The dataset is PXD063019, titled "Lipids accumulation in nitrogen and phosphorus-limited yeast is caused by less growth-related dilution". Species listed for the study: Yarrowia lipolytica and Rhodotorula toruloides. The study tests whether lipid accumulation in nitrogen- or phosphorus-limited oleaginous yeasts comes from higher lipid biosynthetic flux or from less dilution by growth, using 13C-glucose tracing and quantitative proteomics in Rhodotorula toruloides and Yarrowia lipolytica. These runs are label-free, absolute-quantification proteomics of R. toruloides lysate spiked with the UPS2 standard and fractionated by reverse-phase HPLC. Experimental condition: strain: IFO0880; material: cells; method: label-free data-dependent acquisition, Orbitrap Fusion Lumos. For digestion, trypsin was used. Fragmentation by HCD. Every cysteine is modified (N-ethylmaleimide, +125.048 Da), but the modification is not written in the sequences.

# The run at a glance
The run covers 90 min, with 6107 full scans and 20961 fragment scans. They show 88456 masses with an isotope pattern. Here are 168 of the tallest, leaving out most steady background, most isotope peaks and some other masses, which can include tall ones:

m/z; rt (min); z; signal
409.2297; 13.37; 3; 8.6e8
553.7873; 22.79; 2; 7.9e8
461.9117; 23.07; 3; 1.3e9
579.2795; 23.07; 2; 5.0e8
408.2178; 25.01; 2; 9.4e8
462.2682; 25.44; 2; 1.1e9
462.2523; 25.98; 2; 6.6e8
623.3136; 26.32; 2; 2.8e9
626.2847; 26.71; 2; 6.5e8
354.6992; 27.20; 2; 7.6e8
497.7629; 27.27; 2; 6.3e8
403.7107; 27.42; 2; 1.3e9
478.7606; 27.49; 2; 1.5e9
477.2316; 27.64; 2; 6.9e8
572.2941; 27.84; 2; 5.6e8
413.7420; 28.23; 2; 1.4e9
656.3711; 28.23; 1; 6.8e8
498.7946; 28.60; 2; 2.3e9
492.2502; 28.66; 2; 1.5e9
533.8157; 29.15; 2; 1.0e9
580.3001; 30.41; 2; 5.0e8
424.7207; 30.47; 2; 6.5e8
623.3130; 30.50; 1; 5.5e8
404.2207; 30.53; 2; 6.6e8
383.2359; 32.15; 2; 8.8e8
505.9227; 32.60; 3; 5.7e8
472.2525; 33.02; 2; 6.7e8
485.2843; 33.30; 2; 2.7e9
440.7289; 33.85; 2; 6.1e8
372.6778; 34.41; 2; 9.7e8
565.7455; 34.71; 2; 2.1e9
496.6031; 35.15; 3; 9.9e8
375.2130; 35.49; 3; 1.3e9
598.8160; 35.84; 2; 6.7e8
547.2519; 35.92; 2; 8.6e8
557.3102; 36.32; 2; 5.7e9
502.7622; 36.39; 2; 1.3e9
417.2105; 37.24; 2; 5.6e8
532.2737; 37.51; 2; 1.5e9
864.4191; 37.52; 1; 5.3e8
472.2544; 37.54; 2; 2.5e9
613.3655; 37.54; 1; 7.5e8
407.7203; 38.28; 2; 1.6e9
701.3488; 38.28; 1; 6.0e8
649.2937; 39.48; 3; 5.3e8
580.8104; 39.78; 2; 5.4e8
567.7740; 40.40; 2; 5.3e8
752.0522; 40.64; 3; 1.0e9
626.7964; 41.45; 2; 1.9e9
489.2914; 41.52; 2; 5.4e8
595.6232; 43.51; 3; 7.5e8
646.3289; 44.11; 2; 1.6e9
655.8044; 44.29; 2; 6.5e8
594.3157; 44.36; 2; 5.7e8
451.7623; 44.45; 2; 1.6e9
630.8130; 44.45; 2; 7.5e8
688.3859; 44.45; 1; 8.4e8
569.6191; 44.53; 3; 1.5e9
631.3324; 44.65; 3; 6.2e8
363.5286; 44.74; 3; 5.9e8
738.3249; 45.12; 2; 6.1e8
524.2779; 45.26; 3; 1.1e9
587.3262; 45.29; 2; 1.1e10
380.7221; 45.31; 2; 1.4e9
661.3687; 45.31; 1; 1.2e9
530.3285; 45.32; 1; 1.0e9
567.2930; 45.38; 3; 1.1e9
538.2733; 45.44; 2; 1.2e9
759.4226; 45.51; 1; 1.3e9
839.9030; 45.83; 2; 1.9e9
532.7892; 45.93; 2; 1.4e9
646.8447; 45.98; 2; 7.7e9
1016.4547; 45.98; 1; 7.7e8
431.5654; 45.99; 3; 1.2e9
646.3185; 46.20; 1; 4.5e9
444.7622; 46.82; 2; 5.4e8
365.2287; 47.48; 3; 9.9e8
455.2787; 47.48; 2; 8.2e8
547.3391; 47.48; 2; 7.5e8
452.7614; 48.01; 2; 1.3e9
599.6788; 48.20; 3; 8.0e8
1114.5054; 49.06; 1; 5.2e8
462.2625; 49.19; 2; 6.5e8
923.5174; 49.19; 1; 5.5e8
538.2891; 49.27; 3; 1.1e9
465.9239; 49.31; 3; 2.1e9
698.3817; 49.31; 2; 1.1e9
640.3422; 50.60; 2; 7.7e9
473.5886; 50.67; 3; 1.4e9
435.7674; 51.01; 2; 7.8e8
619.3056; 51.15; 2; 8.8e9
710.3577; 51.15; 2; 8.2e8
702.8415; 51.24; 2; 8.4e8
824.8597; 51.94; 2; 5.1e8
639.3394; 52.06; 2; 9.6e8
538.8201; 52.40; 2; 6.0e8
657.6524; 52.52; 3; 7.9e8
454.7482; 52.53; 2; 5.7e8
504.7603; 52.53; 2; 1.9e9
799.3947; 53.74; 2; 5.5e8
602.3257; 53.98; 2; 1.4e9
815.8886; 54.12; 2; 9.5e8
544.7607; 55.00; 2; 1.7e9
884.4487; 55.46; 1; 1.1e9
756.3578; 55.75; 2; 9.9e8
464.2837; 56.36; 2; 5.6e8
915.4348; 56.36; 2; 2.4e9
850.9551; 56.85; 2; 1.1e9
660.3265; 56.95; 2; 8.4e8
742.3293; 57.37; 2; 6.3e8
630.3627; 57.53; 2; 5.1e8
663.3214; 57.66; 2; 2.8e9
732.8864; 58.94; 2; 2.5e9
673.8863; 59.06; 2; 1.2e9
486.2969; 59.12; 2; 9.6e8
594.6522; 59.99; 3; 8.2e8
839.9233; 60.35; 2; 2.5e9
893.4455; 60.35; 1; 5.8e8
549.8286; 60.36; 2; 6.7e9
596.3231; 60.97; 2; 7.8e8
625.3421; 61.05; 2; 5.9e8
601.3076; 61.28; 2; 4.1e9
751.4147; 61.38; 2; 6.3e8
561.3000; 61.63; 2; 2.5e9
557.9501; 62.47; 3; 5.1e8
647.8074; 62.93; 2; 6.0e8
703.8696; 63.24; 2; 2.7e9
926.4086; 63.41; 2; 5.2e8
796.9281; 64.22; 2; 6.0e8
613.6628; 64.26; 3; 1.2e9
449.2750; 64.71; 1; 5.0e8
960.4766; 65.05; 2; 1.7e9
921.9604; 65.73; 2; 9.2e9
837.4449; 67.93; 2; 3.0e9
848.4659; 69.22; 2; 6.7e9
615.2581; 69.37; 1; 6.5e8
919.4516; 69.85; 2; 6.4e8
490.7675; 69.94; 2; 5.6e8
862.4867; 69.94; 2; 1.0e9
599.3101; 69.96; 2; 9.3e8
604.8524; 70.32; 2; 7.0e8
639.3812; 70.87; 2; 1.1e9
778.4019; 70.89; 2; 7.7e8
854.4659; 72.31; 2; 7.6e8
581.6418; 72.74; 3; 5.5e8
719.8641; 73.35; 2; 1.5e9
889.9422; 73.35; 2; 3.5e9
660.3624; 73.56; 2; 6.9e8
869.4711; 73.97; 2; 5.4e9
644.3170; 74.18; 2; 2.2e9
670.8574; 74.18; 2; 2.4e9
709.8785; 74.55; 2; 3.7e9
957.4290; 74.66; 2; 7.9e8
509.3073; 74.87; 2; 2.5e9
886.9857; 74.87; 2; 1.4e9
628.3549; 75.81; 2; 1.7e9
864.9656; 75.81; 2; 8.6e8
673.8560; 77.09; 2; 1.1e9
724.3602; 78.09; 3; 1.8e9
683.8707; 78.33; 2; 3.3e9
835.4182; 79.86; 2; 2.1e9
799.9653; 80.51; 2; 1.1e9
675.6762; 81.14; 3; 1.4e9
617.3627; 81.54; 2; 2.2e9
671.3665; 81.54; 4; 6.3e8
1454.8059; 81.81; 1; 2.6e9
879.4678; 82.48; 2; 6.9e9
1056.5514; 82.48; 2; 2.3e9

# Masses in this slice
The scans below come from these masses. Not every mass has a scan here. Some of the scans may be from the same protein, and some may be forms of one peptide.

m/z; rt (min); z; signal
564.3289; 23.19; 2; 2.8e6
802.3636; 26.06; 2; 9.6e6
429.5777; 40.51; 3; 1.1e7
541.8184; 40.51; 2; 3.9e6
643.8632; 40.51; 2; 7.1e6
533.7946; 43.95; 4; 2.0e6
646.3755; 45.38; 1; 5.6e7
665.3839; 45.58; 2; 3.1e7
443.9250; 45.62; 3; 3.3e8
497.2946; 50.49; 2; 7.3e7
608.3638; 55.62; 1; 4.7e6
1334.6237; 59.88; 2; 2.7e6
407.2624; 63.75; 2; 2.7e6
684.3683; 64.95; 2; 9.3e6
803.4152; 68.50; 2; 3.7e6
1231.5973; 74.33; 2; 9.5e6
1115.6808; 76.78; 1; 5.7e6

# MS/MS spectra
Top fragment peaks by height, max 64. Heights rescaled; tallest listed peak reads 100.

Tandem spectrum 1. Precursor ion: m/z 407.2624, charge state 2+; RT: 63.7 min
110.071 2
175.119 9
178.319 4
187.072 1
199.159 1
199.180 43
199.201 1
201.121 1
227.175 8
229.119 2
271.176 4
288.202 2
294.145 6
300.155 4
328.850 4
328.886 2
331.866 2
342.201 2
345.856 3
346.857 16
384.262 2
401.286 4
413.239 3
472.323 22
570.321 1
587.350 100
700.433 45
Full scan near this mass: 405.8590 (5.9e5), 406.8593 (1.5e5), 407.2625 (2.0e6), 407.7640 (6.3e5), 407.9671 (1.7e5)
Possible peptides:
1) LLDALLR - 45%
2) ILDALLR - 45%
The sequence fits with Ile and with Leu.
Ions assigned (best match): 175.12: y1, 187.07: internal DA, 199.18: a2, 201.12: internal LD-CO, 227.18: b2, 229.12: internal LD, 271.18: y2-NH3, 288.20: y2, 300.16: internal LDA, 342.20: b3, 384.26: y3-NH3, 401.29: y3, 413.24: b4, 472.32: y4, 570.32: y5-NH3, 587.35: y5, 700.43: y6

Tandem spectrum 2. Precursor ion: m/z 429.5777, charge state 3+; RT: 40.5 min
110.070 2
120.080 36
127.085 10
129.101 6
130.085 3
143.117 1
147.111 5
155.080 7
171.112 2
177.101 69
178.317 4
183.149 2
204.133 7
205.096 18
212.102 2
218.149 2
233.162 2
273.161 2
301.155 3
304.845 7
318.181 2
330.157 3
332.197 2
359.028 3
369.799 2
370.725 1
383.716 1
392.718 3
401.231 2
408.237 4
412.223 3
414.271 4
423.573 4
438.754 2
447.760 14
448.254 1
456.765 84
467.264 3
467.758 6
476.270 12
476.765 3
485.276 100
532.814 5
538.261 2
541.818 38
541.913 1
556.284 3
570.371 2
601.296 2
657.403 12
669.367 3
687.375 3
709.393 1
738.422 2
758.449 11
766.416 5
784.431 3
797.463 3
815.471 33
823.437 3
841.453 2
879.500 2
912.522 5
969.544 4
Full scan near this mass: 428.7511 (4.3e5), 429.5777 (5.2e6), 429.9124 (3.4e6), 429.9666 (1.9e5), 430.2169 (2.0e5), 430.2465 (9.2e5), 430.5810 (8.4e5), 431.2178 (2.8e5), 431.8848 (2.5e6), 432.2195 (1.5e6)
Possible peptides:
1) GFLGPGTSRPIGK - 99%
Ions assigned: 120.08: immonium F, 127.09: internal GP-CO, 129.10: y1-H2O, 130.09: y1-NH3, 143.12: internal LG-CO, 147.11: y1, 155.08: internal GP, 171.11: internal LG, 177.10: a2, 204.13: y2, 205.10: b2, 212.10: internal GPG, 318.18: b3, 370.73: y7-H2O++, 408.24: y8++, 414.27: y4, 423.57: parent-H2O+++, 447.76: y9-H2O++, 448.25: y9-NH3++, 456.77: y9++, 476.27: y10-H2O++, 476.77: y10-NH3++, 485.28: y10++, 532.81: y11-H2O++, 541.82: y11++, 570.37: y5, 657.40: y6, 758.45: y7, 797.46: y8-H2O, 815.47: y8, 912.52: y9, 969.54: y10

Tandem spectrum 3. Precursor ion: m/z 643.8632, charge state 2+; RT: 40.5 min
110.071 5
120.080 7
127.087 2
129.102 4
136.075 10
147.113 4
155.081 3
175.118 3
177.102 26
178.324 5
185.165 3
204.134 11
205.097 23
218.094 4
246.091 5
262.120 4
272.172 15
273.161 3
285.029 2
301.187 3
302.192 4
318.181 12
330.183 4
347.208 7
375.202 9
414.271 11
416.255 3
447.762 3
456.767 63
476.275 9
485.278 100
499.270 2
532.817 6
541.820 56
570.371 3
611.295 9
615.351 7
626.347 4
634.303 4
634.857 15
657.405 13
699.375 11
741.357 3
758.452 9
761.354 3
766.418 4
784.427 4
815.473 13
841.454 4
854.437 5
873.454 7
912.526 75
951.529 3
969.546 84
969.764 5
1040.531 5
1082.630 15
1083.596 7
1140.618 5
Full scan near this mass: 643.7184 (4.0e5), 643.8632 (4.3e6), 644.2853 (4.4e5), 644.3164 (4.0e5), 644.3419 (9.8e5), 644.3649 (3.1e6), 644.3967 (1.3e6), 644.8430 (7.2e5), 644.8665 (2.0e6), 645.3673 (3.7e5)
Same neutral mass as scan 2, at another charge and at about the same time. The peaks in common include scan 2's y6, y7, y8, y9, y9++, y10, y10++ and y11++.
Possible peptides:
1) GFLGPGTSRPIGK - 99%
Ions assigned: 120.08: immonium F, 127.09: internal GP-CO, 129.10: y1-H2O, 147.11: y1, 155.08: internal GP, 177.10: a2, 204.13: y2, 205.10: b2, 318.18: b3, 347.21: a4, 375.20: b4, 414.27: y4, 447.76: y9-H2O++, 456.77: y9++, 476.28: y10-H2O++, 485.28: y10++, 532.82: y11-H2O++, 541.82: y11++, 570.37: y5, 615.35: y12++, 634.86: parent-H2O++, 657.41: y6, 758.45: y7, 815.47: y8, 873.45: b9, 912.53: y9, 951.53: y10-H2O, 969.55: y10, 1082.63: y11, 1083.60: b11, 1140.62: b12

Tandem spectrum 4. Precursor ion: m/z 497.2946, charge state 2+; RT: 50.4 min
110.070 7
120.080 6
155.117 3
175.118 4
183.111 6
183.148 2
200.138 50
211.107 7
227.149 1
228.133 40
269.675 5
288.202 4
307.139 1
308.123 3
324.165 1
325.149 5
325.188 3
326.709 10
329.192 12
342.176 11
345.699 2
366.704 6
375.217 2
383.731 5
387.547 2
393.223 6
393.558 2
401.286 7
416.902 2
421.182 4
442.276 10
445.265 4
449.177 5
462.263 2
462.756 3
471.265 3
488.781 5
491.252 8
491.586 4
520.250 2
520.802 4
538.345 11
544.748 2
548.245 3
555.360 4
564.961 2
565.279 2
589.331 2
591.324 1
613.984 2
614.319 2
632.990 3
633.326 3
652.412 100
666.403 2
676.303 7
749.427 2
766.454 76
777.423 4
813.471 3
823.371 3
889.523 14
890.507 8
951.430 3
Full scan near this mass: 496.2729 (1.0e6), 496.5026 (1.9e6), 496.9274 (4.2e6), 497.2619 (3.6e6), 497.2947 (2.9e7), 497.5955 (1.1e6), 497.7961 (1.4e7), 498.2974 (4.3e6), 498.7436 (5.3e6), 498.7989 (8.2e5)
Possible peptides:
1) NLNPILGPR - 99%
Ions assigned: 175.12: y1, 200.14: a2, 211.11: b2-NH3, 228.13: b2, 324.17: b3-H2O, 325.15: b3-NH3, 325.19: internal LNP, 326.71: y6++, 329.19: y3, 342.18: b3, 375.22: y7-NH3++, 383.73: y7++, 442.28: y4, 488.78: parent-NH3++, 555.36: y5, 652.41: y6, 749.43: y7-NH3, 766.45: y7

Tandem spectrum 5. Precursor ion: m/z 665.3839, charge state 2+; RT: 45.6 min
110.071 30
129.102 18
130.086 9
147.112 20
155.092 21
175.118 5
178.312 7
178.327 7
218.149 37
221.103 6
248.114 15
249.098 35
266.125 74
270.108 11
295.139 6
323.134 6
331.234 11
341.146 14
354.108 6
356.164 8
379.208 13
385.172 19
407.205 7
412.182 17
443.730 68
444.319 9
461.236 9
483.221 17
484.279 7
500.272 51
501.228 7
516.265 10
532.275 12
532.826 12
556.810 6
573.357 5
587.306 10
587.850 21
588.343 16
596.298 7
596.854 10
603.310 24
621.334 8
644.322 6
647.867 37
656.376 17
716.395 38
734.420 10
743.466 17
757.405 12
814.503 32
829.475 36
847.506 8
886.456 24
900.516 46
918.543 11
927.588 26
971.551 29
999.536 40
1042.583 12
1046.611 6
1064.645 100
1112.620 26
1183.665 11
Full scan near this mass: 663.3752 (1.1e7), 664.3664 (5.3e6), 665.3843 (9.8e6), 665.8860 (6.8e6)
Possible peptides:
1) HQHLAGIELIAK - 99%
Ions assigned: 110.07: immonium H, 129.10: y1-H2O, 130.09: y1-NH3, 147.11: y1, 218.15: y2, 248.11: b2-H2O, 249.10: b2-NH3, 266.13: b2, 331.23: y3, 379.21: b7++, 385.17: b3-H2O, 443.73: b8++, 444.32: y4, 500.27: b9++, 516.27: b4, 532.83: y10++, 556.81: b10++, 573.36: y5, 587.31: b5, 587.85: y11-H2O++, 588.34: y11-NH3++, 596.85: y11++, 644.32: b6, 656.38: parent-H2O++, 743.47: y7, 757.41: b7, 814.50: y8, 886.46: b8, 927.59: y9, 999.54: b9, 1064.65: y10, 1112.62: b10, 1183.67: b11
Looks chimeric with: EGTAAAILAANEAK (2+, m/z 665.35): 461.24: y4, 501.23: b6, 532.28: y5, 603.31: y6, 716.40: y7, 829.48: y8, 900.52: y9, 971.55: y10, 1042.58: y11

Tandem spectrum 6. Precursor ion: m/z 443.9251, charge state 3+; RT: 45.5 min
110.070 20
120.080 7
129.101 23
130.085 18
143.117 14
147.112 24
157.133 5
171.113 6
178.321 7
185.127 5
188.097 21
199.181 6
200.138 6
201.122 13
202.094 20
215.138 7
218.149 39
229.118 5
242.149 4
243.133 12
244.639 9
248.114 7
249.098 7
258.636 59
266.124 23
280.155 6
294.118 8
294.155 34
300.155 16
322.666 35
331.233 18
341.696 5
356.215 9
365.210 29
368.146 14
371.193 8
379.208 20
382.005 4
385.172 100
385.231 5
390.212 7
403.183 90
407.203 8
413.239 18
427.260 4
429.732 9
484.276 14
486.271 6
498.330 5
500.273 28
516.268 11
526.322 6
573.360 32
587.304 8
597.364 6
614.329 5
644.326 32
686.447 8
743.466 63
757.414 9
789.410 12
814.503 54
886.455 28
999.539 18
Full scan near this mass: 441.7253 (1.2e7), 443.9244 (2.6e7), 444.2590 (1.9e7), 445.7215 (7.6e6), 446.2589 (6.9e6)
The same neutral mass as scan 5, at another charge and at about the same time. Shared peaks include that scan's b9, b9++, y1, y2, y3, y5, y7 and y8.
Possible peptides:
1) HQHLAGIELIAK - 99%
Ions assigned: 110.07: immonium H, 129.10: y1-H2O, 130.09: y1-NH3, 143.12: internal GI-CO, 147.11: y1, 157.13: internal LA-CO, 171.11: internal GI, 185.13: internal LA, 200.14: y2-H2O, 201.12: y2-NH3, 202.09: b3++, 215.14: internal IE-CO, 218.15: y2, 242.15: internal LAG, 243.13: internal IE, 248.11: b2-H2O, 249.10: b2-NH3, 258.64: b4++, 266.12: b2, 294.16: b5++, 300.16: internal GIE, 322.67: b6++, 331.23: y3, 356.22: internal IEL, 371.19: internal AGIE, 379.21: b7++, 385.17: b3-H2O, 403.18: b3, 413.24: internal GIEL, 500.27: b9++, 516.27: b4, 573.36: y5, 587.30: b5, 644.33: b6, 686.45: y6, 743.47: y7, 757.41: b7, 814.50: y8, 886.46: b8, 999.54: b9

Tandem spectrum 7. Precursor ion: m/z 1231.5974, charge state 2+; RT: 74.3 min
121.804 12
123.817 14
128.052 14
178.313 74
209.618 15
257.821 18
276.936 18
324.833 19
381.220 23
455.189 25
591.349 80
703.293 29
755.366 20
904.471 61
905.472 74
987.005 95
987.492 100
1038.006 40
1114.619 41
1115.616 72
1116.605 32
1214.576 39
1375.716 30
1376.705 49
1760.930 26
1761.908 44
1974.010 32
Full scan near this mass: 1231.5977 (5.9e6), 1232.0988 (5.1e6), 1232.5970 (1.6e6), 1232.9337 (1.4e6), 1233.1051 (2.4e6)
Possible peptides:
1) ASGSSTPDPSSLSSSPLPDTPISFK - 90%
Ions assigned: 381.22: y3, 591.35: y5, 703.29: b8, 904.47: y8, 1114.62: y10, 1375.72: y13

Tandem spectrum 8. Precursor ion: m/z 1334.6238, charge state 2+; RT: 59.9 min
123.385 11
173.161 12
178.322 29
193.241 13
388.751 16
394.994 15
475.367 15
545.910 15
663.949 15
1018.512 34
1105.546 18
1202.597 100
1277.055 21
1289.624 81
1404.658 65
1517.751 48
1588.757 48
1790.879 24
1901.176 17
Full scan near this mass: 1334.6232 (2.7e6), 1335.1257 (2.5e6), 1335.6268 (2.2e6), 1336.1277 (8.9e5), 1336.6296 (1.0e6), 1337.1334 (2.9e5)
Possible peptides:
1) LETDNASFTTALDSPSPETEQTSVK - 90%
Ions assigned: 1018.51: y9, 1105.55: y10, 1202.60: y11, 1289.62: y12, 1404.66: y13, 1517.75: y14, 1790.88: y17

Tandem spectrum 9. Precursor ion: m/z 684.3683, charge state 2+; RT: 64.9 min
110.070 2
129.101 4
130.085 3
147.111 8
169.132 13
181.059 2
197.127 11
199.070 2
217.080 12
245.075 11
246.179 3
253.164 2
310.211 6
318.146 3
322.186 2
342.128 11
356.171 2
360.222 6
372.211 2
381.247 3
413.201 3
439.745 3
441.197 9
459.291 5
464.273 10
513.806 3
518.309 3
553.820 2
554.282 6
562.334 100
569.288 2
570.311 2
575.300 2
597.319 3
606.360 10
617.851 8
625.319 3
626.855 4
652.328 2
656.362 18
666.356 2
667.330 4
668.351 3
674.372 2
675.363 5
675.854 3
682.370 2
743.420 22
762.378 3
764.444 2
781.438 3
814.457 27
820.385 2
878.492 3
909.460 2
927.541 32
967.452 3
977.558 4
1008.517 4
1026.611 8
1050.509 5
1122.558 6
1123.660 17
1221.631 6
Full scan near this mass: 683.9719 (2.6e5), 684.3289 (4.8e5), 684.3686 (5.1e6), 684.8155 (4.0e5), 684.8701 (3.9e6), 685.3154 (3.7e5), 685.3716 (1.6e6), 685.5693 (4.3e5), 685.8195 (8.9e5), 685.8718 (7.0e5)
Possible peptides:
1) DEPVLAHFVNVK - 99%
Ions assigned: 110.07: immonium H, 129.10: y1-H2O, 130.09: y1-NH3, 147.11: y1, 169.13: internal PV-CO, 197.13: internal PV, 217.08: a2, 245.08: b2, 246.18: y2, 310.21: internal PVL, 322.19: internal LAH, 342.13: b3, 356.17: internal AHF, 360.22: y3, 372.21: y6++, 381.25: internal PVLA, 413.20: a4, 441.20: b4, 459.29: y4, 464.27: y8++, 513.81: y9++, 518.31: internal PVLAH, 553.82: y10-NH3++, 554.28: b5, 562.33: y10++, 597.32: a6, 606.36: y5, 617.85: y11-H2O++, 625.32: b6, 626.86: y11++, 675.36: parent-H2O++, 675.85: parent-NH3++, 743.42: y6, 762.38: b7, 814.46: y7, 927.54: y8, 1008.52: b9, 1026.61: y9, 1122.56: b10, 1123.66: y10, 1221.63: b11
Looks chimeric with: M(ox)GIDNFVAEVEK (2+, m/z 684.33): 318.15: b3, 575.30: y5, 674.37: y6, 1050.51: y9

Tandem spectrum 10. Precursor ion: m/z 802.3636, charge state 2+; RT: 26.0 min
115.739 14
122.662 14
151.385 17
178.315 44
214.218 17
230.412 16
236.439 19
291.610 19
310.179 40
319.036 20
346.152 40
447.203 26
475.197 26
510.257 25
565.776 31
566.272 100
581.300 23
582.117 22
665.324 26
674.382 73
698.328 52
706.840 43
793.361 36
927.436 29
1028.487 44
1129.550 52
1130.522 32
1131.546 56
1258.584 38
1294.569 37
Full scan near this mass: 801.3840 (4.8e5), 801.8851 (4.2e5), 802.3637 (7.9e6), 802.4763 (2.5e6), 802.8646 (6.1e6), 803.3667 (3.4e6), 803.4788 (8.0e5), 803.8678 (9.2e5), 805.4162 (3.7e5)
Possible peptides:
1) (pyro)-QPHETTSSTAAAEYK - 99%
Ions assigned: 310.18: y2, 346.15: b3, 447.20: a4, 475.20: b4, 510.26: y4, 581.30: y5, 698.33: y13++, 793.36: parent-H2O++, 927.44: y9, 1028.49: y10, 1129.55: y11, 1258.58: y12, 1294.57: b13

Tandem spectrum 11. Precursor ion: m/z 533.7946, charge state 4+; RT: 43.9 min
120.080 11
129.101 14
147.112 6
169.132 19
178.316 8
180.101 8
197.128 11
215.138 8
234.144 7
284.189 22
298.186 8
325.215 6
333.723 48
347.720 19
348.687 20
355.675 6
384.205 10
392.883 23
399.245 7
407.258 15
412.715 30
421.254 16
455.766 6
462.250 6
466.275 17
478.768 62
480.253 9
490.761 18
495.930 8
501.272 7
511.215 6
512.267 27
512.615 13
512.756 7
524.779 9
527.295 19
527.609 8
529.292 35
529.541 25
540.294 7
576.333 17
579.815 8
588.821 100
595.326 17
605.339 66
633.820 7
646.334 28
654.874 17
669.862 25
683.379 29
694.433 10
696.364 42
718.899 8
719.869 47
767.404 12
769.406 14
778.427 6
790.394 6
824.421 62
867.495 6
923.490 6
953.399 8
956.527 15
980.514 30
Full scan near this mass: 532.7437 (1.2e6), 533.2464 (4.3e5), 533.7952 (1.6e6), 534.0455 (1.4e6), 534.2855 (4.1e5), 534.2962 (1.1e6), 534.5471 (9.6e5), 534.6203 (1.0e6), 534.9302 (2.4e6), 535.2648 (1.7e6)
Possible peptides:
1) NRKPVVFDPVGVGATEYRK - 99%
Ions assigned: 120.08: immonium F, 129.10: y1-H2O, 147.11: y1, 169.13: internal PV-CO, 197.13: internal PV, 298.19: b5++, 347.72: b6++, 348.69: y5++, 384.21: y6++, 392.88: y11+++, 399.25: b3, 412.72: y7++, 421.25: b7++, 462.25: y8++, 466.28: y3, 478.77: b8++, 480.25: y13+++, 490.76: y9++, 527.30: b9++, 529.29: parent-H2O++++, 529.54: parent-NH3++++, 540.29: y10++, 579.82: y11-H2O++, 588.82: y11++, 605.34: b11++, 646.33: y12++, 654.87: b12++, 683.38: b13++, 694.43: b6, 696.36: y5, 718.90: b14++, 719.87: y13++, 767.40: y6, 769.41: y14++, 824.42: y7, 923.49: y8, 956.53: b8, 980.51: y9

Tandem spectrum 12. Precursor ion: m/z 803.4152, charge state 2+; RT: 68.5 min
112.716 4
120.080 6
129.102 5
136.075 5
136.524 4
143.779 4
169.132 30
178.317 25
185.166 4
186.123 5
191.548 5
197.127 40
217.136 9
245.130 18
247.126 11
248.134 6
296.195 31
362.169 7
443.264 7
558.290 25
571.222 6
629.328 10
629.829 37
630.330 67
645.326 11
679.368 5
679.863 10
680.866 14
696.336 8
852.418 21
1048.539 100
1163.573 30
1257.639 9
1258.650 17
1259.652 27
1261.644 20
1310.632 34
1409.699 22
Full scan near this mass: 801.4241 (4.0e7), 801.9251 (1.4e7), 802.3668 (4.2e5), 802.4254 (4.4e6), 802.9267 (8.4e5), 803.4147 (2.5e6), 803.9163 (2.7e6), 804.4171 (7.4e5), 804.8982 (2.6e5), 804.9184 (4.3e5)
Possible peptides:
1) PVVFDPVGVGATEYR - 90%
Ions assigned: 120.08: immonium F, 136.08: immonium Y, 169.13: a2, 197.13: b2, 296.20: b3, 362.17: internal VFD, 443.26: b4, 558.29: b5, 696.34: y6, 852.42: y8, 1048.54: y10, 1163.57: y11, 1310.63: y12, 1409.70: y13

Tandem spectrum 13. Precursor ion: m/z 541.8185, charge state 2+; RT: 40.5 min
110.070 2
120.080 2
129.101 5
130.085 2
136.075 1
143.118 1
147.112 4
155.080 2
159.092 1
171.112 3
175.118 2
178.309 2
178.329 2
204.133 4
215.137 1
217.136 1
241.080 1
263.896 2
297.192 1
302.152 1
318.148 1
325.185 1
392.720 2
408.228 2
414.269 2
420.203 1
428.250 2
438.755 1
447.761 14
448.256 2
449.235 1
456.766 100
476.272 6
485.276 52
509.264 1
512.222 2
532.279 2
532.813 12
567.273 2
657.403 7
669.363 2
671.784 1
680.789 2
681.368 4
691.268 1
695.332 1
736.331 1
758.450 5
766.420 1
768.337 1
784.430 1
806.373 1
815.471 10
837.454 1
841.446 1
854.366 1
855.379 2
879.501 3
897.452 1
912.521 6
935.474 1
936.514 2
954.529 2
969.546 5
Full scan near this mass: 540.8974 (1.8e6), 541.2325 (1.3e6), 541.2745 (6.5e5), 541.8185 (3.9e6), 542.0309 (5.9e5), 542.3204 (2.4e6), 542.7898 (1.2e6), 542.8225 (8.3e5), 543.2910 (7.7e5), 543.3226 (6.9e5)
Compared with scan 2, this peptide measures about 204.09 Da lighter. The two peak together, so the shorter may have broken off the longer in the ion source. The peaks in common include that scan's y4, y6, y7, y8, y9, y9++, y10 and y10++.
Possible peptides:
1) LGPGTSRPIGK - 99%
Ions assigned: 129.10: y1-H2O, 130.09: y1-NH3, 143.12: a2, 147.11: y1, 155.08: internal GP, 171.11: b2, 204.13: y2, 297.19: a4, 325.19: b4, 408.23: b5-H2O, 414.27: y4, 447.76: y9-H2O++, 448.26: y9-NH3++, 456.77: y9++, 476.27: y10-H2O++, 485.28: y10++, 532.81: parent-H2O++, 657.40: y6, 669.36: b7, 758.45: y7, 766.42: b8, 815.47: y8, 879.50: b9, 912.52: y9, 936.51: b10, 969.55: y10

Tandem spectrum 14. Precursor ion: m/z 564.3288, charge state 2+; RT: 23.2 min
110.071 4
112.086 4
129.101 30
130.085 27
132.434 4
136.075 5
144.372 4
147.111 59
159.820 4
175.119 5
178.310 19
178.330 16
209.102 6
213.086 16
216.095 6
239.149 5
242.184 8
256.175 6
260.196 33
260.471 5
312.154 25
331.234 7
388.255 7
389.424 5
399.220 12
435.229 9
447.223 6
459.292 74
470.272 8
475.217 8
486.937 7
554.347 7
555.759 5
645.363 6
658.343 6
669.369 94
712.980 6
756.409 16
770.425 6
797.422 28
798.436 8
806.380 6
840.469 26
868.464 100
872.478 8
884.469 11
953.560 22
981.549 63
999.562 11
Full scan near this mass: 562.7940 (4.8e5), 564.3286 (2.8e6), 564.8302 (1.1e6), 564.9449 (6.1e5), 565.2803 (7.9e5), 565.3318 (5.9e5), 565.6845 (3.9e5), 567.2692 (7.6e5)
Possible peptides:
1) VRQVADAGALK - 99%
Ions assigned: 112.09: immonium R-NH3, 129.10: y1-H2O, 130.09: y1-NH3, 147.11: y1, 239.15: b2-NH3, 242.18: y2-H2O, 256.18: b2, 260.20: y2, 331.23: y3, 388.26: y4, 399.22: b8++, 459.29: y5, 554.35: b5, 645.36: y7, 669.37: b6, 797.42: b8, 840.47: a9, 868.46: b9, 872.48: y9, 981.55: b10

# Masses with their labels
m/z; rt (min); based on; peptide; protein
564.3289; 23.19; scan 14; VRQVADAGALK; BY PROTMAP: gi|472585976|gb|EMS23518.1| NADPH:quinone reductase Zn-dependent oxidoreductase [Rhodosporidium toruloides NP11] gi|647395625|emb|CDR37196.1| RHTO0S02e11848g1_1 [Rhodosporidium toruloides] (A0A0K3CDY3)
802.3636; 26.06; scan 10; (pyro)-QPHETTSSTAAAEYK; Small subunit of acetolactate synthase-domain containing protein (A0A0K3CMP7)
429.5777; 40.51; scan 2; GFLGPGTSRPIGK; RHTO0S02e12024g1_1 (A0A061AI16)
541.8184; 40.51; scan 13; LGPGTSRPIGK; RHTO0S02e12024g1_1 (A0A061AI16)
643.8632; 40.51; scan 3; GFLGPGTSRPIGK; RHTO0S02e12024g1_1 (A0A061AI16)
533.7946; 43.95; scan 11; NRKPVVFDPVGVGATEYRK; Thiamine biosynthetic bifunctional enzyme Thi4 (A0A2T0A648)
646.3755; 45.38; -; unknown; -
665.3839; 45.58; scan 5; HQHLAGIELIAK; Small subunit of acetolactate synthase-domain containing protein (A0A0K3CMP7)
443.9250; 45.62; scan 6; HQHLAGIELIAK; Small subunit of acetolactate synthase-domain containing protein (A0A0K3CMP7)
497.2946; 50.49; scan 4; NLNPILGPR; Thiamine biosynthetic bifunctional enzyme Thi4 (A0A2T0A648)
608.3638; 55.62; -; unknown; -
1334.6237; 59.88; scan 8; LETDNASFTTALDSPSPETEQTSVK; BY PROTMAP: gi|472585976|gb|EMS23518.1| NADPH:quinone reductase Zn-dependent oxidoreductase [Rhodosporidium toruloides NP11] gi|647395625|emb|CDR37196.1| RHTO0S02e11848g1_1 [Rhodosporidium toruloides] (A0A0K3CDY3)
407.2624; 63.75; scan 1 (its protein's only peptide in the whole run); LLDALLR (I or L uncertain); Pentatricopeptide repeat protein (A0A511KDH9) (rests on one peptide)
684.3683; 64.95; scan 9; DEPVLAHFVNVK; BY PROTMAP: gi|472585976|gb|EMS23518.1| NADPH:quinone reductase Zn-dependent oxidoreductase [Rhodosporidium toruloides NP11] gi|647395625|emb|CDR37196.1| RHTO0S02e11848g1_1 [Rhodosporidium toruloides] (A0A0K3CDY3)
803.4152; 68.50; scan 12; PVVFDPVGVGATEYR; Thiamine biosynthetic bifunctional enzyme Thi4 (A0A2T0A648)
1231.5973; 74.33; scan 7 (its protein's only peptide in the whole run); ASGSSTPDPSSLSSSPLPDTPISFK; DHHC palmitoyltransferase-domain containing protein (A0A2S9ZWZ6) (rests on one peptide)
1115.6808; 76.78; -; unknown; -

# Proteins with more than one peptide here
- Scans 2, 3 and 13: 2 peptides of RHTO0S02e12024g1_1 (RHTO0S_02e12024g, A0A061AI16). These scans cover residues 441-453 of its 494 residues.
- Scans 4, 11 and 12: 3 peptides of Thiamine biosynthetic bifunctional enzyme Thi4 (AAT19DRAFT_16213, A0A2T0A648). These scans cover residues 148-156 and 365-383 of its 550 residues.
- Scans 5, 6 and 10: 2 peptides of Small subunit of acetolactate synthase-domain containing protein (FGENESH: predicted gene_11.97, A0A0K3CMP7). These scans cover residues 51-65 and 265-276 of its 357 residues.
- Scans 8, 9 and 14: 3 peptides of BY PROTMAP: gi|472585976|gb|EMS23518.1| NADPH:quinone reductase Zn-dependent oxidoreductase [Rhodosporidium toruloides NP11] gi|647395625|emb|CDR37196.1| RHTO0S02e11848g1_1 [Rhodosporidium toruloides] (FGENESH: predicted gene_5.171, A0A0K3CDY3). These scans cover residues 381-405, 468-479 and 1316-1326 of its 1359 residues.